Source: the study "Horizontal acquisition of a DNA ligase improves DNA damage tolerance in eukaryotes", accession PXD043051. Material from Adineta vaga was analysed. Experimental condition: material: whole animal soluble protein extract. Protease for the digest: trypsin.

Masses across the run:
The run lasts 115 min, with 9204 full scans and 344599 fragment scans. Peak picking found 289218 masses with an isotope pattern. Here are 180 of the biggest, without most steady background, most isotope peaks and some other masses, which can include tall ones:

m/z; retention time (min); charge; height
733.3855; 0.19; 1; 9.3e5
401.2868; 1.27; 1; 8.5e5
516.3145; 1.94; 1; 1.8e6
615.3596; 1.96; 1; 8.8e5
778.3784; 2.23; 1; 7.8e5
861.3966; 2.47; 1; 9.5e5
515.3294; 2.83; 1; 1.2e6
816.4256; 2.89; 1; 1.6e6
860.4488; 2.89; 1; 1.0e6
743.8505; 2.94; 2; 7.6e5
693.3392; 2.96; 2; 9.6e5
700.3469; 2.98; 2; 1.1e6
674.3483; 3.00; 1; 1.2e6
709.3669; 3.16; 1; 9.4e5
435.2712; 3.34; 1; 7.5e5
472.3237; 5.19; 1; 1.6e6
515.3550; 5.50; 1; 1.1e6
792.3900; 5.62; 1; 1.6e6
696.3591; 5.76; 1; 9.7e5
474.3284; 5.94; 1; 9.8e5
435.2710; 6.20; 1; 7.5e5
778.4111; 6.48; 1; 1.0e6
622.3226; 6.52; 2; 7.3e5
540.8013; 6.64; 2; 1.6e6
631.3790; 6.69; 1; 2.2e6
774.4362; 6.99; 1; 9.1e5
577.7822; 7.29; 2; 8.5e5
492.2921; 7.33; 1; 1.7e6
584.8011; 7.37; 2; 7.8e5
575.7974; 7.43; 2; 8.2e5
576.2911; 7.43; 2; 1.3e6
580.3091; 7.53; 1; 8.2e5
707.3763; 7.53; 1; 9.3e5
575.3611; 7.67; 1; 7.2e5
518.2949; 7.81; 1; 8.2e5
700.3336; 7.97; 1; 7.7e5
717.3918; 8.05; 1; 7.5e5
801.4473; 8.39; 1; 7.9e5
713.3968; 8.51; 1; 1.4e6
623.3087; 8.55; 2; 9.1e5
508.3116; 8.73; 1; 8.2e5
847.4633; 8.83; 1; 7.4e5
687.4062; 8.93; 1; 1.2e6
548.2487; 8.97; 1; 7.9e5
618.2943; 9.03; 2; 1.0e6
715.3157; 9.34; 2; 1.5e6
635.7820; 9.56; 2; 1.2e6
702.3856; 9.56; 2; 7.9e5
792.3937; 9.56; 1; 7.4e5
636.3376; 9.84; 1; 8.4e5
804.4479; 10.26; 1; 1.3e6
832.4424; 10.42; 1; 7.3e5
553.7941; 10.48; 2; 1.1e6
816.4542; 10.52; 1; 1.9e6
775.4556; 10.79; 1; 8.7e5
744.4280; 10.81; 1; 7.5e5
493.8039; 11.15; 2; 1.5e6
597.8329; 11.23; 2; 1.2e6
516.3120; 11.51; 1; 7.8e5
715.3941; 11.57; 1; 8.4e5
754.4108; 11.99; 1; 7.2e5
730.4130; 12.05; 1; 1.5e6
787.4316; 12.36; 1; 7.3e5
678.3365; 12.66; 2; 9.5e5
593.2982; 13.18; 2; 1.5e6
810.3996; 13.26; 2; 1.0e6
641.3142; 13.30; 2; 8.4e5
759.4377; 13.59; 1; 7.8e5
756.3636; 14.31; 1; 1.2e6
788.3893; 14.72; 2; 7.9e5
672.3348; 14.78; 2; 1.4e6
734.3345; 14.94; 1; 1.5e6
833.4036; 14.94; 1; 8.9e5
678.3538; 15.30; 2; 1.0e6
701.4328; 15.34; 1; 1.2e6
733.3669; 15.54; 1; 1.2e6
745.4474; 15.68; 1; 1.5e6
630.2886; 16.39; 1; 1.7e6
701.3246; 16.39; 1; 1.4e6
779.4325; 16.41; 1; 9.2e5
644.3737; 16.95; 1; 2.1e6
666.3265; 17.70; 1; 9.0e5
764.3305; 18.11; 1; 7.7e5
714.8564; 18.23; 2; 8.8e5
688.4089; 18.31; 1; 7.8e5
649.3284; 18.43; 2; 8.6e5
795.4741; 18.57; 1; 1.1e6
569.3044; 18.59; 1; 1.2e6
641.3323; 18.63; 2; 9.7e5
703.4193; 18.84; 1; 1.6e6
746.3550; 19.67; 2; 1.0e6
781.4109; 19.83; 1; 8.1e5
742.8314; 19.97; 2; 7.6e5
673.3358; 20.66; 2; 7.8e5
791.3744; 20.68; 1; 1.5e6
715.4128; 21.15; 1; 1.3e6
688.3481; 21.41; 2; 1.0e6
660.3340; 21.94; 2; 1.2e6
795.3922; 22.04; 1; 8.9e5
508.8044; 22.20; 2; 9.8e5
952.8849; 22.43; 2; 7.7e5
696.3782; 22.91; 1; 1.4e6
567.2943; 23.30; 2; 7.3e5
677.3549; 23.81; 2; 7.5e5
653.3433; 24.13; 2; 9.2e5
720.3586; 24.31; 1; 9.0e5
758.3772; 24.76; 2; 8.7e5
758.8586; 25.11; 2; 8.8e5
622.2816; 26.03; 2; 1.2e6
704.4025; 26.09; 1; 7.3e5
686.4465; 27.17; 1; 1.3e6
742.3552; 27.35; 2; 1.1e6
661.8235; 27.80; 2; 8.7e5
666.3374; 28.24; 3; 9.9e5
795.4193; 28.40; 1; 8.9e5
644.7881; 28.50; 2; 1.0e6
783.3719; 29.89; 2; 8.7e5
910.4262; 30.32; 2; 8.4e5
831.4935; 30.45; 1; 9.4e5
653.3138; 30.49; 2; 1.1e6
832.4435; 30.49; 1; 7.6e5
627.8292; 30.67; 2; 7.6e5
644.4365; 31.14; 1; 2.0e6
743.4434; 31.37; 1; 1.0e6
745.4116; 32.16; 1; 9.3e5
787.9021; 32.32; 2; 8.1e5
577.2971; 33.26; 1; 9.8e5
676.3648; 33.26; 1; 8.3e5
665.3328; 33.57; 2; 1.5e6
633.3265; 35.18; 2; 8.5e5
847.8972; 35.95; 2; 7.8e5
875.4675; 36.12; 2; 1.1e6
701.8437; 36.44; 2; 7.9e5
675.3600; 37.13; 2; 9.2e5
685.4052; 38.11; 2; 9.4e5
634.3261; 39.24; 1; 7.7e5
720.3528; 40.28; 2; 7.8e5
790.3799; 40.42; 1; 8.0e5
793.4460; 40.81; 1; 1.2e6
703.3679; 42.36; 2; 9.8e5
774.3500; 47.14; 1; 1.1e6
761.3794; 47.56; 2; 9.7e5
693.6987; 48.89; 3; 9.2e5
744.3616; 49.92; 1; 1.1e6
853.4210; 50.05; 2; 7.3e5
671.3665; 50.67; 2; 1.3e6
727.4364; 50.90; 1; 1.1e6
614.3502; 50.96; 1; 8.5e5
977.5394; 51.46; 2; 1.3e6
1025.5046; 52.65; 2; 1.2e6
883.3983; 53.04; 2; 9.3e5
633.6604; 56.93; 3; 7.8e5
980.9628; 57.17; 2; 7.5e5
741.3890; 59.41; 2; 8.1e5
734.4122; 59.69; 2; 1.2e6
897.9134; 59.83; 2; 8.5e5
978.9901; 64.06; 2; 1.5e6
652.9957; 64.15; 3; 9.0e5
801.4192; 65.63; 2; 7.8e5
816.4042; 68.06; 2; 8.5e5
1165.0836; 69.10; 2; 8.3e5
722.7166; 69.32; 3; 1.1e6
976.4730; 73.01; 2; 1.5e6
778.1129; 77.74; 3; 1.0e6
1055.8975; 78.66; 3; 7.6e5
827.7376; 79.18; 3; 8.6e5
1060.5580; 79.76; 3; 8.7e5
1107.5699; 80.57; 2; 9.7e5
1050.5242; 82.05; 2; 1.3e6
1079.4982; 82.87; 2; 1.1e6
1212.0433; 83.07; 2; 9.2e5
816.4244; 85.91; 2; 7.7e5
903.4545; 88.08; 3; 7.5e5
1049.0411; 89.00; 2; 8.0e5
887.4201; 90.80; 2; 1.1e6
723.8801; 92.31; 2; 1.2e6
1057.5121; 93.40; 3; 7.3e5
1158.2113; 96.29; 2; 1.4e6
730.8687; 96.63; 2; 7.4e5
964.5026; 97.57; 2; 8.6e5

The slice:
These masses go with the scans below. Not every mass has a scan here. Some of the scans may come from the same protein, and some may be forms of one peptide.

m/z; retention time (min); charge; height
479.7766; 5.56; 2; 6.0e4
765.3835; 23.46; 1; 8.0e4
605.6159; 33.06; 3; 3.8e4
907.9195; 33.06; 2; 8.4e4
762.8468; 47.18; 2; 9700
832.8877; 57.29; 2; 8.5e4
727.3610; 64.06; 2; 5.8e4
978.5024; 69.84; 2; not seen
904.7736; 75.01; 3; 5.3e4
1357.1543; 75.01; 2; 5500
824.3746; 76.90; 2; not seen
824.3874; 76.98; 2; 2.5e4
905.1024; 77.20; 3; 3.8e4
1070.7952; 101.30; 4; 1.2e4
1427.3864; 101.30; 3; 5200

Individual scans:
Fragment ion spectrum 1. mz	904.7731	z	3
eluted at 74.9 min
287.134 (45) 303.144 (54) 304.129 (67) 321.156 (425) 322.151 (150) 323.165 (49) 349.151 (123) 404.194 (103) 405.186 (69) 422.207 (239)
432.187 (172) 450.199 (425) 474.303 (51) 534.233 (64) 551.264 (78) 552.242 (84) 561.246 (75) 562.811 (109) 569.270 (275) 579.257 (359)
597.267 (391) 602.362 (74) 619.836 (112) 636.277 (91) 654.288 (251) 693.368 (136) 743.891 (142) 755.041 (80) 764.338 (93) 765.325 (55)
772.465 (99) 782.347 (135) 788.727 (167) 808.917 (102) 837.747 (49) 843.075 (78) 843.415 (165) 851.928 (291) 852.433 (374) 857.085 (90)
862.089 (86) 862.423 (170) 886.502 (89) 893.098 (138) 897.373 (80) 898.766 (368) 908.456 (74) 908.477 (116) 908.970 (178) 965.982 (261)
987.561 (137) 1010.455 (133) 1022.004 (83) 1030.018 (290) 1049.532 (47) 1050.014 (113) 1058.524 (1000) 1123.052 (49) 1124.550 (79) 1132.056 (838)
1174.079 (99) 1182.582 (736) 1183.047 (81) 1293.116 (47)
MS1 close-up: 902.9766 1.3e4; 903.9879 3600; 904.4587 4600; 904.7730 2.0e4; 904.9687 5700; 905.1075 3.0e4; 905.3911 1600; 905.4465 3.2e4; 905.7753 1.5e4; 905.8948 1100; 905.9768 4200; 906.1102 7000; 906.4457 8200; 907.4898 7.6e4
Candidate sequences: {"GAGYTFGQDISETFNHTNGLQLVSR": "50%", "GAGYTFGQDISETFNHTNGIQLVSR": "50%"}
Mass alone cannot separate the I and L versions.
From: Serine/threonine-protein phosphatase (KXQ929_LOCUS20181, A0A819EMN9, Adineta steineri)
Identified fragments (top candidate):
474.303  y4
602.362  y5
772.465  y7
886.502  y8
987.561  y9
562.811  y10^2
619.836  y11^2
693.368  y12^2
743.891  y13^2
851.928  y15^2
908.477  y16^2
965.982  y17^2
1030.018  y18^2
1058.524  y19^2
1132.056  y20^2
1182.582  y21^2
843.075  y22^3
862.089  y23^3
349.151  b4
450.199  b5
597.267  b6
654.288  b7
782.347  b8
897.373  b9
1010.455  b10
843.415  y15-17^2
1049.532  y19-18^2
1050.014  y19-17^2
1123.052  y20-18^2
1174.079  y21-17^2
432.187  b5-18
579.257  b6-18
636.277  b7-18
764.338  b8-18
765.325  b8-17
321.156  a4
569.270  a6
898.766  parent-18^3
852.433  y15^2+i
862.423  y23^3+i

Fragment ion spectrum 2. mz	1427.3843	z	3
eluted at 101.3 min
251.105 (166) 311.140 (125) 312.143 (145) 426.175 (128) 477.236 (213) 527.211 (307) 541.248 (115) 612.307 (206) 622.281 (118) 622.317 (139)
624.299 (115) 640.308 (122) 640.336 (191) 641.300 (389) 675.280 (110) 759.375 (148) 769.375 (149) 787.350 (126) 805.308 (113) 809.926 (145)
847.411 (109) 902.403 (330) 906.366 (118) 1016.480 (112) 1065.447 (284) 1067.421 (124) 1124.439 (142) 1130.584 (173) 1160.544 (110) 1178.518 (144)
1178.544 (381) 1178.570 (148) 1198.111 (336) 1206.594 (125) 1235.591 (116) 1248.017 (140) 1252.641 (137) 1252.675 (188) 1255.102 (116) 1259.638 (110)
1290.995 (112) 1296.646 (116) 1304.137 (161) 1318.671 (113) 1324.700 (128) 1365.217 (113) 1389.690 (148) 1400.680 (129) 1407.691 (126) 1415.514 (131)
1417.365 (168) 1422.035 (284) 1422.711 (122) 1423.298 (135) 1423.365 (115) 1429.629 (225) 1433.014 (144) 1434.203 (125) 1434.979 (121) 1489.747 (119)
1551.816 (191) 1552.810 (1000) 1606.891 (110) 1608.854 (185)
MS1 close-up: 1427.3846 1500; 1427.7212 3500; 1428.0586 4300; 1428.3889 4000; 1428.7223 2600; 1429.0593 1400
Candidate sequences: {"YFTDLFDYLPLTAIVDNQIFC(cam)LHGGLSPSIDTLDHIR": "90%"}
From: Serine/threonine-protein phosphatase (KXQ929_LOCUS20181, A0A819EMN9, Adineta steineri)
Identified fragments:
1304.137  y23^2
1551.816  y28^2
311.140  b2
527.211  b4
640.308  b5
902.403  b7
1065.447  b8
1178.544  b9
1489.747  b12
1400.680  b23^2
622.281  b5-18
1160.544  b9-18
612.307  a5
477.236  internal FTDL

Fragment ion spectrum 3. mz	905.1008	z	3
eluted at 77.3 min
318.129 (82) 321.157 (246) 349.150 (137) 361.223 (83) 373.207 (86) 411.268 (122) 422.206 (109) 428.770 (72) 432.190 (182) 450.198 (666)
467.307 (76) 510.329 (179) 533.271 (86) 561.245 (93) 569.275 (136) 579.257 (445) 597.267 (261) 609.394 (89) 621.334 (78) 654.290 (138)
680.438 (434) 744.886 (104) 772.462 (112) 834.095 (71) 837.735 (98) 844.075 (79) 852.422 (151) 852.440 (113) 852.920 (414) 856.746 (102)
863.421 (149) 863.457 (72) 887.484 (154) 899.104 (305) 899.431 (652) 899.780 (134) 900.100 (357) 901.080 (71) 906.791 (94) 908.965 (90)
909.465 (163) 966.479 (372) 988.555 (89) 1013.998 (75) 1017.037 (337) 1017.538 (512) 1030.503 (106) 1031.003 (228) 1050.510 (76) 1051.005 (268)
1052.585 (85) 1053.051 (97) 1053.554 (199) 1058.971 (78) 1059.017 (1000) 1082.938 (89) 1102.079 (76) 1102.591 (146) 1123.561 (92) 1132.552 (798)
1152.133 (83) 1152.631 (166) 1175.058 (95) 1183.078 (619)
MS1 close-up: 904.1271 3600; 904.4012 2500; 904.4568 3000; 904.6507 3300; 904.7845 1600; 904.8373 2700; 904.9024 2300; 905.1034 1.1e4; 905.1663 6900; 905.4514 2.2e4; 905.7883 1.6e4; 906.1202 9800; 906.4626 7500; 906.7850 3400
Candidate sequences: {"GAGYTFGQDISETFNHTN(deam)GLQLVSR": "45%", "GAGYTFGQDISETFNHTN(deam)GIQLVSR": "45%"}
Mass alone cannot separate the I and L versions.
From: Serine/threonine-protein phosphatase (KXQ929_LOCUS20181, A0A819EMN9, Adineta steineri)
Identified fragments (top candidate):
361.223  y3
772.462  y7
852.422  y15^2
908.965  y16^2
966.479  y17^2
1030.503  y18^2
1059.017  y19^2
1132.552  y20^2
1183.078  y21^2
349.150  b4
450.198  b5
597.267  b6
654.290  b7
1050.510  y19-17^2
432.190  b5-18
579.257  b6-18
321.157  a4
422.206  a5
569.275  a6
899.104  parent-18^3
899.431  parent-17^3
318.129  internal SET
909.465  y16^2+i
1031.003  y18^2+i

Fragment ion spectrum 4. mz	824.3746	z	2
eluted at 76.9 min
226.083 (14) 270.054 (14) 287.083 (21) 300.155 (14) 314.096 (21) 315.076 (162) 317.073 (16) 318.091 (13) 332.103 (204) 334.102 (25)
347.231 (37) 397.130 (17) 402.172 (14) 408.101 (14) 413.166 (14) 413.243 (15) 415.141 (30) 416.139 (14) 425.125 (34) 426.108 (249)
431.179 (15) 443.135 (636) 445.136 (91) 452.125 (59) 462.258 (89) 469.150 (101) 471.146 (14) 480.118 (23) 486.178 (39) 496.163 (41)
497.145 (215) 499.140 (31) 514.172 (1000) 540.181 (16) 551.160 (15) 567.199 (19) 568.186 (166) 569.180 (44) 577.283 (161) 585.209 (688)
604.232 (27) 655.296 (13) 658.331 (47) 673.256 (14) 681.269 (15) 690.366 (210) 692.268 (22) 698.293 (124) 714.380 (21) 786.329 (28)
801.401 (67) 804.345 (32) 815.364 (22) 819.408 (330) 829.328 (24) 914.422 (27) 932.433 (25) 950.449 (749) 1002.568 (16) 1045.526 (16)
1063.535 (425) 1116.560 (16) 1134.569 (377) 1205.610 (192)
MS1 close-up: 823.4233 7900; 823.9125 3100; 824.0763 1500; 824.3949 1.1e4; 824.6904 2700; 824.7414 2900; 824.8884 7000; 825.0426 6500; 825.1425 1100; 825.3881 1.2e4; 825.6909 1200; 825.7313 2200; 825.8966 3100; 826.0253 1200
Candidate sequences: {"C(cam)GNQ(-nh3)AAIMELDDSLK": "55%", "C(cam)GN(-nh3)QAAIMELDDSLK": "15%"}
These differ only in where the modification sits.
From: Serine/threonine-protein phosphatase (KXQ929_LOCUS20181, A0A819EMN9, Adineta steineri), if the peptide is right
Identified fragments (top candidate):
347.231  y3
462.258  y4
577.283  y5
690.366  y6
819.408  y7
950.449  y8
1063.535  y9
1134.569  y10
1205.610  y11
332.103  b3
443.135  b4
514.172  b5
585.209  b6
698.293  b7
829.328  b8
801.401  y7-18
932.433  y8-18
1045.526  y9-18
1116.560  y10-18
314.096  b3-18
315.076  b3-17
425.125  b4-18
426.108  b4-17
496.163  b5-18
497.145  b5-17
567.199  b6-18
568.186  b6-17
681.269  b7-17
415.141  a4
486.178  a5
815.364  parent-18^2
226.083  internal NQ(-nh3)
318.091  internal DDS
431.179  internal LDDS

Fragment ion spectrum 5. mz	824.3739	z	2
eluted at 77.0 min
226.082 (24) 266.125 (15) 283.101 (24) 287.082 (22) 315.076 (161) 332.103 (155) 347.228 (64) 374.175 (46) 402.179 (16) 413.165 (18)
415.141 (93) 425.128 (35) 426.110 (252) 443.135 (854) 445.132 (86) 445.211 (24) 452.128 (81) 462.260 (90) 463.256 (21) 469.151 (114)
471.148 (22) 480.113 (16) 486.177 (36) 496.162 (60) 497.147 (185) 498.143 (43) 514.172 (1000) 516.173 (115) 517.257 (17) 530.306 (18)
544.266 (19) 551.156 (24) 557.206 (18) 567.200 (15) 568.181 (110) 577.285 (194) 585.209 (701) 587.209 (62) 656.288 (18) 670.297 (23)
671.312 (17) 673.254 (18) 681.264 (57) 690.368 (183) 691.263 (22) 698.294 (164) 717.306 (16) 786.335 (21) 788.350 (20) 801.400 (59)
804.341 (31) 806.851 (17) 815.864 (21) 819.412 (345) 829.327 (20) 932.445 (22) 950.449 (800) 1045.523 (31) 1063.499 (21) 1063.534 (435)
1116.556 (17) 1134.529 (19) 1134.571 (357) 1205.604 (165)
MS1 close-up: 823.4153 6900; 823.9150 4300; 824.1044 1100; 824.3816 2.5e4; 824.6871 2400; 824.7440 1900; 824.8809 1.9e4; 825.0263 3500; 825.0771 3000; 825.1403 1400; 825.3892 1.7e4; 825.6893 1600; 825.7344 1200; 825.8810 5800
Candidate sequences: {"C(pyrocam)GNQAAIMELDDSLK": "70%"}
From: Serine/threonine-protein phosphatase (KXQ929_LOCUS20181, A0A819EMN9, Adineta steineri), if the peptide is right
Identified fragments:
347.228  y3
462.260  y4
577.285  y5
690.368  y6
819.412  y7
950.449  y8
1063.534  y9
1134.571  y10
1205.604  y11
315.076  b3
443.135  b4
514.172  b5
585.209  b6
698.294  b7
829.327  b8
801.400  y7-18
932.445  y8-18
1045.523  y9-18
1116.556  y10-18
425.128  b4-18
426.110  b4-17
496.162  b5-18
497.147  b5-17
567.200  b6-18
568.181  b6-17
681.264  b7-17
287.082  a3
415.141  a4
486.177  a5
670.297  a7
815.864  parent-17^2
374.175  internal IME
445.211  internal AIME

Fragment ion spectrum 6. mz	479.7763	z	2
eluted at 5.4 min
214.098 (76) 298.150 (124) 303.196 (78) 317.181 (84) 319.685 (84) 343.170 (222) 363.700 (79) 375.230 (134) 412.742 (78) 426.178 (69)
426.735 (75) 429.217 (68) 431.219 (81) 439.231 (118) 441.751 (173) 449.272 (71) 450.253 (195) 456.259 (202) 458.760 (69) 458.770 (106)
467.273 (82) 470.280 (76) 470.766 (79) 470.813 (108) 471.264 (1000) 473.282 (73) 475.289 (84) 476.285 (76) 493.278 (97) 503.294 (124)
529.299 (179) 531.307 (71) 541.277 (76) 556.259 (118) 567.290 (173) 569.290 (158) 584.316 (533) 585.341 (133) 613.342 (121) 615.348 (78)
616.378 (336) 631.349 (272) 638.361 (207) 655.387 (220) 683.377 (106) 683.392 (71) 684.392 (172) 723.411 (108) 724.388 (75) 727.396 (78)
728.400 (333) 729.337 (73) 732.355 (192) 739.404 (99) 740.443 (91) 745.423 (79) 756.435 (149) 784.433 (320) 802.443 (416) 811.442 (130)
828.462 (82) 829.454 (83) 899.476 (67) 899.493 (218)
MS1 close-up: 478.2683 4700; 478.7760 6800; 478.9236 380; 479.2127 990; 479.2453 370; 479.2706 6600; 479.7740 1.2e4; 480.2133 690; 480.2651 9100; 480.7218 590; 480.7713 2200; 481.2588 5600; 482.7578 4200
Candidate sequences: {"RGEIQVTR": "99%"}
From: Serine/threonine-protein phosphatase (KXQ929_LOCUS20181, A0A819EMN9, Adineta steineri)
Identified fragments:
503.294  y4
616.378  y5
745.423  y6
802.443  y7
343.170  b3
456.259  b4
584.316  b5
784.433  b7
728.400  y6-17
439.231  b4-17
567.290  b5-17
756.435  a7
470.766  parent-18^2
471.264  parent-17^2

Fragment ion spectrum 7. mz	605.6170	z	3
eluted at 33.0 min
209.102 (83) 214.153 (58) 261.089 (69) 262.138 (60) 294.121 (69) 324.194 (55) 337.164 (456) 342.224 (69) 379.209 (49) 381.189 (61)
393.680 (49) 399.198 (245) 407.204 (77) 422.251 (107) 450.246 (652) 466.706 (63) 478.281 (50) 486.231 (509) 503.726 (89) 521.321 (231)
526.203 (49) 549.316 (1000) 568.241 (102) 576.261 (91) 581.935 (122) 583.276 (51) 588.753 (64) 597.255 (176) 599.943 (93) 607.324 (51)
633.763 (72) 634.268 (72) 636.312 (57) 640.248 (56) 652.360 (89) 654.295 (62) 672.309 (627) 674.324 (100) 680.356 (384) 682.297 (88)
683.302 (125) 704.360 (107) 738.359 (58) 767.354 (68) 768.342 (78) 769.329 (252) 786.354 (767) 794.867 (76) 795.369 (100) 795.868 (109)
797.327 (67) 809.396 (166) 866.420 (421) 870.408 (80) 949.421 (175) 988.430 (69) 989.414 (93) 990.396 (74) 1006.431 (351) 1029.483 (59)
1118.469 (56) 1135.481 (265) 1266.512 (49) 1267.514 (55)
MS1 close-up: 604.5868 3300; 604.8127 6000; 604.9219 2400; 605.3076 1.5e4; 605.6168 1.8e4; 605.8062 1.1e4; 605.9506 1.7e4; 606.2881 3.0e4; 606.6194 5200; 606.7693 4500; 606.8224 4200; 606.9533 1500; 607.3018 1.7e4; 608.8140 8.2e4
Candidate sequences: {"AHQLVMEGYNWSHDK": "99%"}
From: Serine/threonine-protein phosphatase (KXQ929_LOCUS20181, A0A819EMN9, Adineta steineri)
Identified fragments:
262.138  y2
399.198  y3
486.231  y4
672.309  y5
786.354  y6
393.680  y6^2
949.421  y7
1006.431  y8
503.726  y8^2
1135.481  y9
568.241  y9^2
1266.512  y10
633.763  y10^2
683.302  y11^2
581.935  y14^3
209.102  b2
337.164  b3
450.246  b4
549.316  b5
680.356  b6
809.396  b7
866.420  b8
1029.483  b9
381.189  y3-18
654.295  y5-18
768.342  y6-18
769.329  y6-17
988.430  y8-18
989.414  y8-17
1118.469  y9-17
794.867  y13-18^2
422.251  a4
521.321  a5
652.360  a6
599.943  parent-17^3
261.089  internal ME
379.209  internal HQL
478.281  internal HQLV
526.203  internal WSHD
634.268  y10^2+i
795.369  y13-18^2+i
795.868  y13-18^2+2i
1267.514  y10+i

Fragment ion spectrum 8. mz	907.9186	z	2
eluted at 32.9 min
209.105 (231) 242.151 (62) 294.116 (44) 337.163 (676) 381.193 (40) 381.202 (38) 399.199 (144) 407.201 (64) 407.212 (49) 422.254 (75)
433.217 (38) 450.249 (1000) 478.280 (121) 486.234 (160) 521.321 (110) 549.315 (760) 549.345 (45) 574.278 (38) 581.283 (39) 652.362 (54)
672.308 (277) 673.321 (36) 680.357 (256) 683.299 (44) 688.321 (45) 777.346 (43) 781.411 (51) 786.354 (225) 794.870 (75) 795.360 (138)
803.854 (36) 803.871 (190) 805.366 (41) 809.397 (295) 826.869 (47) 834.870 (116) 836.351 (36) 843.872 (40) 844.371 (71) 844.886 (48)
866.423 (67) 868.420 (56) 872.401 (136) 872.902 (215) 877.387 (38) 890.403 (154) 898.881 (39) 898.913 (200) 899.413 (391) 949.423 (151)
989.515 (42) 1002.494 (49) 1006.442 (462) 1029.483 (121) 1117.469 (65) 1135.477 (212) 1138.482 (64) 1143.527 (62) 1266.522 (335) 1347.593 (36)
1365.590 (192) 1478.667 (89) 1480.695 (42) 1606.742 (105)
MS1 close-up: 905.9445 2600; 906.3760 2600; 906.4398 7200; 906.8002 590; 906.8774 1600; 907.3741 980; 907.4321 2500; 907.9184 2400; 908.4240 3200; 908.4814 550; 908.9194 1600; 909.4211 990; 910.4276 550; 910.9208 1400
Same neutral mass as scan 7, at another charge and at about the same time. Recurring here: that scan's y4, y5, y6, y7, y8, y9, y10 and y11^2.
Candidate sequences: {"AHQLVMEGYNWSHDK": "99%"}
From: Serine/threonine-protein phosphatase (KXQ929_LOCUS20181, A0A819EMN9, Adineta steineri)
Identified fragments:
399.199  y3
486.234  y4
672.308  y5
786.354  y6
949.423  y7
1006.442  y8
1135.477  y9
1266.522  y10
1365.590  y11
683.299  y11^2
1478.667  y12
1606.742  y13
803.871  y13^2
872.401  y14^2
209.105  b2
337.163  b3
450.249  b4
549.315  b5
680.357  b6
809.397  b7
866.423  b8
1029.483  b9
1143.527  b10
777.346  b13^2
834.870  b14^2
381.193  y3-18
1117.469  y9-18
1347.593  y11-18
794.870  y13-18^2
795.360  y13-17^2
433.217  b4-17
422.254  a4
521.321  a5
652.362  a6
898.913  parent-18^2
899.413  parent-17^2
242.151  internal QL
478.280  internal HQLV
872.902  y14^2+i

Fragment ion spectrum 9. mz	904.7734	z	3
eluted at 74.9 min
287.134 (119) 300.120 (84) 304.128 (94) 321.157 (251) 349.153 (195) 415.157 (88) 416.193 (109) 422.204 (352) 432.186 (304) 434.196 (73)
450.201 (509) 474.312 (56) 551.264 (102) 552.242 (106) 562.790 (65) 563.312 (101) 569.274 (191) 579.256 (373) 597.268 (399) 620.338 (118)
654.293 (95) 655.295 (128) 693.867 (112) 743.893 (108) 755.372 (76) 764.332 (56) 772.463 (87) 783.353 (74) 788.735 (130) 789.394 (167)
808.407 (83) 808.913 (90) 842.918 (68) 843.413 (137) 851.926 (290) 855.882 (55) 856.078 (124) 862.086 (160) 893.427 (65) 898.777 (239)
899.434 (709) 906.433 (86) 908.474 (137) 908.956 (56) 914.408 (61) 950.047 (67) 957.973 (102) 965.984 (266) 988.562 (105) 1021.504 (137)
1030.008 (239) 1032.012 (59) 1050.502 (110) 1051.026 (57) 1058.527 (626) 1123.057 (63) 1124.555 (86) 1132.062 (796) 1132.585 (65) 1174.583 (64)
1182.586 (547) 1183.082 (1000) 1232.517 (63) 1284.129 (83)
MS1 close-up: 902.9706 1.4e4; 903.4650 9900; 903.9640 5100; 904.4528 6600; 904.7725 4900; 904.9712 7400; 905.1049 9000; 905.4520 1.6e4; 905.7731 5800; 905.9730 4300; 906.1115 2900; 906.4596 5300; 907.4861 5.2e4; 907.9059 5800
Candidate sequences: {"GAGYTFGQDISETFNHTNGLQLVSR": "45%", "GAGYTFGQDISETFNHTNGIQLVSR": "45%"}
Mass alone cannot separate the I and L versions.
From: Serine/threonine-protein phosphatase (KXQ929_LOCUS20181, A0A819EMN9, Adineta steineri)
Identified fragments (top candidate):
474.312  y4
772.463  y7
743.893  y13^2
808.407  y14^2
851.926  y15^2
908.474  y16^2
965.984  y17^2
1030.008  y18^2
1058.527  y19^2
1132.062  y20^2
1182.586  y21^2
862.086  y23^3
349.153  b4
450.201  b5
597.268  b6
654.293  b7
842.918  y15-18^2
843.413  y15-17^2
1021.504  y18-17^2
1123.057  y20-18^2
1284.129  y23-17^2
432.186  b5-18
579.256  b6-18
764.332  b8-18
321.157  a4
422.204  a5
569.274  a6
898.777  parent-18^3
808.913  y14^2+i
1183.082  y21^2+i

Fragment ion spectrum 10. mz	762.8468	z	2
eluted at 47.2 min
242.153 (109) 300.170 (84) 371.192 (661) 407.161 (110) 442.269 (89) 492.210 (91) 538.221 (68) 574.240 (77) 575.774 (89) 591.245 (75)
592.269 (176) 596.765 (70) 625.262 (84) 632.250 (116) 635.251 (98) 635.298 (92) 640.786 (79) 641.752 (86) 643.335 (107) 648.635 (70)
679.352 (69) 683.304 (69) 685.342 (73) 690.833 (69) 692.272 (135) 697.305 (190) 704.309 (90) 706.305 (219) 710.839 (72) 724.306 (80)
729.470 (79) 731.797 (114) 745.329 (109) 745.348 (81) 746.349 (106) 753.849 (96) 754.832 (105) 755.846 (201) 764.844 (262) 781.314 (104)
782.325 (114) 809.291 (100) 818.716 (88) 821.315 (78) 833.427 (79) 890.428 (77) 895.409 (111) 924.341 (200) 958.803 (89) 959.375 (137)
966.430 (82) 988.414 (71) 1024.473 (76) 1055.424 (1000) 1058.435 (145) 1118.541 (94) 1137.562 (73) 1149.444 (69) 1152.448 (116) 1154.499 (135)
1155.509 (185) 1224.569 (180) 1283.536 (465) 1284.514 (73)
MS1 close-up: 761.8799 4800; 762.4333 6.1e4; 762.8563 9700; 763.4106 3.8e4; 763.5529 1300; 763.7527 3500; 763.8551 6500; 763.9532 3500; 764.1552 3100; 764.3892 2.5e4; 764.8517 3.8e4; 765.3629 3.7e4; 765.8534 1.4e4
Candidate sequences: {"IQEVPHEGPMC(cam)DL": "99%"}
From: Serine/threonine-protein phosphatase (KXQ929_LOCUS20181, A0A819EMN9, Adineta steineri)
Identified fragments:
407.161  y3
635.251  y5
692.272  y6
821.315  y7
1055.424  y9
1154.499  y10
1283.536  y11
706.305  y12^2
242.153  b2
371.192  b3
833.427  b7
890.428  b8
1118.541  b10
697.305  b12^2
753.849  parent-18^2
1155.509  y10+i

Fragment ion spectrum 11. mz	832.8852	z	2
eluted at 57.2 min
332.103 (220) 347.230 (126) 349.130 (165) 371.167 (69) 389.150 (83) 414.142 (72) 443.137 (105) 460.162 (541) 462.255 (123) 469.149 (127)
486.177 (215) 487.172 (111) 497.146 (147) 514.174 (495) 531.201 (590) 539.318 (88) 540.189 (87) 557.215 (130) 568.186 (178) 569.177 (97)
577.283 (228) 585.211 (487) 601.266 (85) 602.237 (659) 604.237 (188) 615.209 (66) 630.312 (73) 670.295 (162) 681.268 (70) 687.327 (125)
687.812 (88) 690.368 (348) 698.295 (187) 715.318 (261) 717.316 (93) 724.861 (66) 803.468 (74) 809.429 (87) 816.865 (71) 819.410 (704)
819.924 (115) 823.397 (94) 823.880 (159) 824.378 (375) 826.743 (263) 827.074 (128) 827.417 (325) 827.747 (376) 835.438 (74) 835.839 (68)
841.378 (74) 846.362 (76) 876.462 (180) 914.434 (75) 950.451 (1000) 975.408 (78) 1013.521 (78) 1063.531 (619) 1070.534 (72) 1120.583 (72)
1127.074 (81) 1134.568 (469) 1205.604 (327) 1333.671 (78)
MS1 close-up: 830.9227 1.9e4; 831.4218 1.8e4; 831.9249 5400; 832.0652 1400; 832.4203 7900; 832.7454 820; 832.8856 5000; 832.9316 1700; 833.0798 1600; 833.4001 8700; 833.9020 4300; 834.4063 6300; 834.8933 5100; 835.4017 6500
Candidate sequences: {"C(cam)GNQAAIMELDDSLK": "99%"}
From: Serine/threonine-protein phosphatase (KXQ929_LOCUS20181, A0A819EMN9, Adineta steineri)
Identified fragments:
347.230  y3
462.255  y4
577.283  y5
690.368  y6
819.410  y7
950.451  y8
1063.531  y9
1134.568  y10
1205.604  y11
1333.671  y12
332.103  b3
460.162  b4
531.201  b5
602.237  b6
715.318  b7
846.362  b8
975.408  b9
443.137  b4-17
514.174  b5-17
585.211  b6-17
698.295  b7-17
687.327  a7
823.880  parent-18^2
824.378  parent-17^2
371.167  internal GNQA

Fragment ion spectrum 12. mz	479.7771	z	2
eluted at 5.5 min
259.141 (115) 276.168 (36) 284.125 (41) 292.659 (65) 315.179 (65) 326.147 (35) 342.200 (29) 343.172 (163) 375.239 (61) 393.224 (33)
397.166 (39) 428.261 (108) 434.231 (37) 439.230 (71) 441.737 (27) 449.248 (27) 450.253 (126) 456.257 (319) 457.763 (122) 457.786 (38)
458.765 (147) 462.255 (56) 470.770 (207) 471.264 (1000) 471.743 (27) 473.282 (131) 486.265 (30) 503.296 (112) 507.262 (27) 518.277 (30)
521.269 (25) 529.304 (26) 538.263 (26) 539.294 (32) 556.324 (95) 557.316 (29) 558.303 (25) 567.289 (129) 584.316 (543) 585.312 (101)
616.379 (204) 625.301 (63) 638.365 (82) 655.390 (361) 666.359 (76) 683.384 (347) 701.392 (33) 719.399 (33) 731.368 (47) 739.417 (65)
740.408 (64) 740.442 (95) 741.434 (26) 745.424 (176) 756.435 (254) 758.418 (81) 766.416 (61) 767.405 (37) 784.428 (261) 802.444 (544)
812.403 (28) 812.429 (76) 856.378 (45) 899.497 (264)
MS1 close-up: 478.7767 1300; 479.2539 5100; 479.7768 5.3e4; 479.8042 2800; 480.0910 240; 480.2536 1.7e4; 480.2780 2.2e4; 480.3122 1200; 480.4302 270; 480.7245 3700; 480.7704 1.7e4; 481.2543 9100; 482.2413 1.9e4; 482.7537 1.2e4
Same precursor as scan 6 and at about the same time. Shared peaks include scan 6's b3, b4, b5, b7, y4, y5, y6 and y7.
Candidate sequences: {"RGEIQVTR": "99%"}
From: Serine/threonine-protein phosphatase (KXQ929_LOCUS20181, A0A819EMN9, Adineta steineri)
Identified fragments:
276.168  y2
375.239  y3
503.296  y4
616.379  y5
745.424  y6
802.444  y7
343.172  b3
456.257  b4
584.316  b5
292.659  b5^2
683.384  b6
342.200  b6^2
784.428  b7
259.141  y2-17
486.265  y4-17
326.147  b3-17
439.230  b4-17
567.289  b5-17
666.359  b6-17
766.416  b7-18
767.405  b7-17
315.179  a3
428.261  a4
556.324  a5
655.390  a6
756.435  a7
470.770  parent-18^2
471.264  parent-17^2

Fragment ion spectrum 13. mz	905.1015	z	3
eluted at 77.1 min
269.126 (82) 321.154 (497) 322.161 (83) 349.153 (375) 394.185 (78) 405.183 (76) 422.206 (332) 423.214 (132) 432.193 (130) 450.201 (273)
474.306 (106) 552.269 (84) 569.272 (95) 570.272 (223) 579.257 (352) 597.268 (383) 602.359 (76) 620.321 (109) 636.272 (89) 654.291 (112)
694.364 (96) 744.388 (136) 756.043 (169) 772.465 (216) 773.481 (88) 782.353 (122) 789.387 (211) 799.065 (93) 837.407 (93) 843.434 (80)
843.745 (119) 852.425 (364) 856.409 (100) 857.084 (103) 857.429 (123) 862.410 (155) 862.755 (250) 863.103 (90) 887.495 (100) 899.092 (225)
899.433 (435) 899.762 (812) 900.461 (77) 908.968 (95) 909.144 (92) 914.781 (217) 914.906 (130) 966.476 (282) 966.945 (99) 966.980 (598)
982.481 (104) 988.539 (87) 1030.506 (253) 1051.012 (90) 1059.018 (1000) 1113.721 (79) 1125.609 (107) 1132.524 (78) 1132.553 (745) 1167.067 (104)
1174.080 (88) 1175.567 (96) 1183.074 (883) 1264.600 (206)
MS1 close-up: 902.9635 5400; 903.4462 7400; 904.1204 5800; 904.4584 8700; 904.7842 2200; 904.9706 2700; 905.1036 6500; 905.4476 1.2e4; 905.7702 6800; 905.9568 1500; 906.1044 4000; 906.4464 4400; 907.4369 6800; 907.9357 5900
Candidate sequences: {"GAGYTFGQDISETFNHTN(deam)GLQLVSR": "50%", "GAGYTFGQDISETFNHTN(deam)GIQLVSR": "50%"}
Mass alone cannot separate the I and L versions.
From: Serine/threonine-protein phosphatase (KXQ929_LOCUS20181, A0A819EMN9, Adineta steineri)
Identified fragments (top candidate):
474.306  y4
602.359  y5
772.465  y7
887.495  y8
988.539  y9
1125.609  y10
620.321  y11^2
744.388  y13^2
852.425  y15^2
908.968  y16^2
966.476  y17^2
1030.506  y18^2
1059.018  y19^2
1132.553  y20^2
1183.074  y21^2
1264.600  y22^2
862.410  y23^3
349.153  b4
450.201  b5
597.268  b6
654.291  b7
782.353  b8
900.461  y16-17^2
1174.080  y21-18^2
432.193  b5-18
579.257  b6-18
636.272  b7-18
321.154  a4
422.206  a5
569.272  a6
899.092  parent-18^3
899.433  parent-17^3
899.762  parent-17^3+i
966.980  y17^2+i

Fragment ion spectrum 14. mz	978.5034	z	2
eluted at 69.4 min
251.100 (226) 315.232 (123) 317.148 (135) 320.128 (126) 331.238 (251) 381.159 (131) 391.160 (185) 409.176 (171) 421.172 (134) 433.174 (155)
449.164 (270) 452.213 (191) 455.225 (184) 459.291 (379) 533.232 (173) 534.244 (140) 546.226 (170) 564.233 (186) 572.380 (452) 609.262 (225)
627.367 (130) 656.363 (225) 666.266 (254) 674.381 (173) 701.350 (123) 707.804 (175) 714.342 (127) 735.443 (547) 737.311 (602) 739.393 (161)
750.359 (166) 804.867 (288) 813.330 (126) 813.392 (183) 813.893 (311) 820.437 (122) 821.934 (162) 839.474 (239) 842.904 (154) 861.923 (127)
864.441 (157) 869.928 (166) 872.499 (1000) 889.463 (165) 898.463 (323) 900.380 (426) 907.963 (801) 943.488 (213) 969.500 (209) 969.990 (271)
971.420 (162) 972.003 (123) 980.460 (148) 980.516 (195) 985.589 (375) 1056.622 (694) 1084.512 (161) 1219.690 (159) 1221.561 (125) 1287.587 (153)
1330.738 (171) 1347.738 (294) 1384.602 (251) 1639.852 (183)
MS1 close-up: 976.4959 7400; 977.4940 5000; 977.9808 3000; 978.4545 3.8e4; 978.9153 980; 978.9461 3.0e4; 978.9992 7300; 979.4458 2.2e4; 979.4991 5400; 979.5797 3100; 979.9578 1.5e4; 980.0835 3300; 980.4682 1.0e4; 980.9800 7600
Candidate sequences: {"AASSYEQYAIHYLKIAK": "80%"}
From: Uncharacterized protein (IZO911_LOCUS4089, A0A813PKH5, Adineta steineri), if the peptide is right
Identified fragments:
331.238  y3
674.381  y11^2
1639.852  y13
820.437  y13^2
317.148  b4
609.262  b6
737.311  b7
900.380  b8
971.420  b9
1084.512  b10
1221.561  b11
1384.602  b12
813.392  b14^2
869.928  b15^2
1330.738  y11-17
898.463  y15-18^2
969.500  parent-18^2
969.990  parent-17^2
409.176  internal ASSY
421.172  internal YEQ
813.893  b14^2+i

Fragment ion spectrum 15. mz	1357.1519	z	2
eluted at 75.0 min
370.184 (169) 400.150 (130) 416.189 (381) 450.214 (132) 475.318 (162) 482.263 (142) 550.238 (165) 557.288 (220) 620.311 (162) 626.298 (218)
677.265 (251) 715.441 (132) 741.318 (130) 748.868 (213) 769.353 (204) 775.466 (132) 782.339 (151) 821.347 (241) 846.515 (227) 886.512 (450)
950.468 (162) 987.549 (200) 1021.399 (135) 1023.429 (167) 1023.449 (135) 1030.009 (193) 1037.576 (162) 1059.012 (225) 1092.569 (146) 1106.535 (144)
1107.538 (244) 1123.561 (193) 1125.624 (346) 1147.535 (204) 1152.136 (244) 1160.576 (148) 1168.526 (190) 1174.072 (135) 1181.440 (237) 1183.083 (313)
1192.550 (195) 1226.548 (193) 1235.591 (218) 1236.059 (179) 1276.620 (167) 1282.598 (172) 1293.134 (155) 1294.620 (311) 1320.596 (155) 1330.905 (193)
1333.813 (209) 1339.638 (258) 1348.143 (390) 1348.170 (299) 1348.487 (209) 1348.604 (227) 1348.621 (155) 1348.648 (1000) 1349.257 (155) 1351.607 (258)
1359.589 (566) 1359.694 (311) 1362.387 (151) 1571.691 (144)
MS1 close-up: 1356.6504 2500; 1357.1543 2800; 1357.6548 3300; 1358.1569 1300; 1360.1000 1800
Candidate sequences: {"GAGYTFGQDISETFN(deam)HTNGLQLVSR": "25%", "GAGYTFGQDISETFN(deam)HTNGIQLVSR": "25%"}
Mass alone cannot separate the I and L versions.
From: Serine/threonine-protein phosphatase (KXQ929_LOCUS20181, A0A819EMN9, Adineta steineri), if the peptide is right
Identified fragments (top candidate):
715.441  y6
886.512  y8
987.549  y9
1059.012  y19^2
1183.083  y21^2
1293.134  y23^2
782.339  b8
1226.548  b12
1123.561  y20-18^2
1174.072  y21-18^2
1571.691  b15-18
1168.526  b22-17^2
1348.143  parent-18^2
1348.621  parent-17^2

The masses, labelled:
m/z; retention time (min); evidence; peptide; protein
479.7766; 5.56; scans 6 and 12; RGEIQVTR; Serine/threonine-protein phosphatase (A0A819EMN9)
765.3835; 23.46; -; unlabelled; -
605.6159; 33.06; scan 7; AHQLVMEGYNWSHDK; Serine/threonine-protein phosphatase (A0A819EMN9)
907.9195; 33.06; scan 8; AHQLVMEGYNWSHDK; Serine/threonine-protein phosphatase (A0A819EMN9)
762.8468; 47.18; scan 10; IQEVPHEGPMC(cam)DL; Serine/threonine-protein phosphatase (A0A819EMN9)
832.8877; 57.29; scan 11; C(cam)GNQAAIMELDDSLK; Serine/threonine-protein phosphatase (A0A819EMN9)
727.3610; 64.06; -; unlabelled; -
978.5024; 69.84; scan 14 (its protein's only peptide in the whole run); AASSYEQYAIHYLKIAK (uncertain); Uncharacterized protein (A0A813PKH5), if the peptide is right (rests on one peptide)
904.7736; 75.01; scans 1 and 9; GAGYTFGQDISETFNHTNGLQLVSR (I or L uncertain); Serine/threonine-protein phosphatase (A0A819EMN9)
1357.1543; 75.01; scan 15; GAGYTFGQDISETFN(deam)HTNGLQLVSR (only a guess); Serine/threonine-protein phosphatase (A0A819EMN9), if the peptide is right
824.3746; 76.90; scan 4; C(cam)GNQ(-nh3)AAIMELDDSLK (uncertain); Serine/threonine-protein phosphatase (A0A819EMN9), if the peptide is right
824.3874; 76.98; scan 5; C(pyrocam)GNQAAIMELDDSLK (uncertain); Serine/threonine-protein phosphatase (A0A819EMN9), if the peptide is right
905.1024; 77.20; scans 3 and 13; GAGYTFGQDISETFNHTN(deam)GLQLVSR (I or L uncertain); Serine/threonine-protein phosphatase (A0A819EMN9)
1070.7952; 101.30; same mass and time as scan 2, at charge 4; YFTDLFDYLPLTAIVDNQIFC(cam)LHGGLSPSIDTLDHIR; Serine/threonine-protein phosphatase (A0A819EMN9)
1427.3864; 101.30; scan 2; YFTDLFDYLPLTAIVDNQIFC(cam)LHGGLSPSIDTLDHIR; Serine/threonine-protein phosphatase (A0A819EMN9)

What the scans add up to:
- Scans 1, 2, 3, 6, 7, 8, 9, 10, 11, 12 and 13: 6 peptides of Serine/threonine-protein phosphatase (KXQ929_LOCUS20181, A0A819EMN9, Adineta steineri). These scans cover residues 156-192, 197-209, 226-265, 280-294 and 306-313 of its 320 residues. Scans 4, 5 and 15 may belong here too.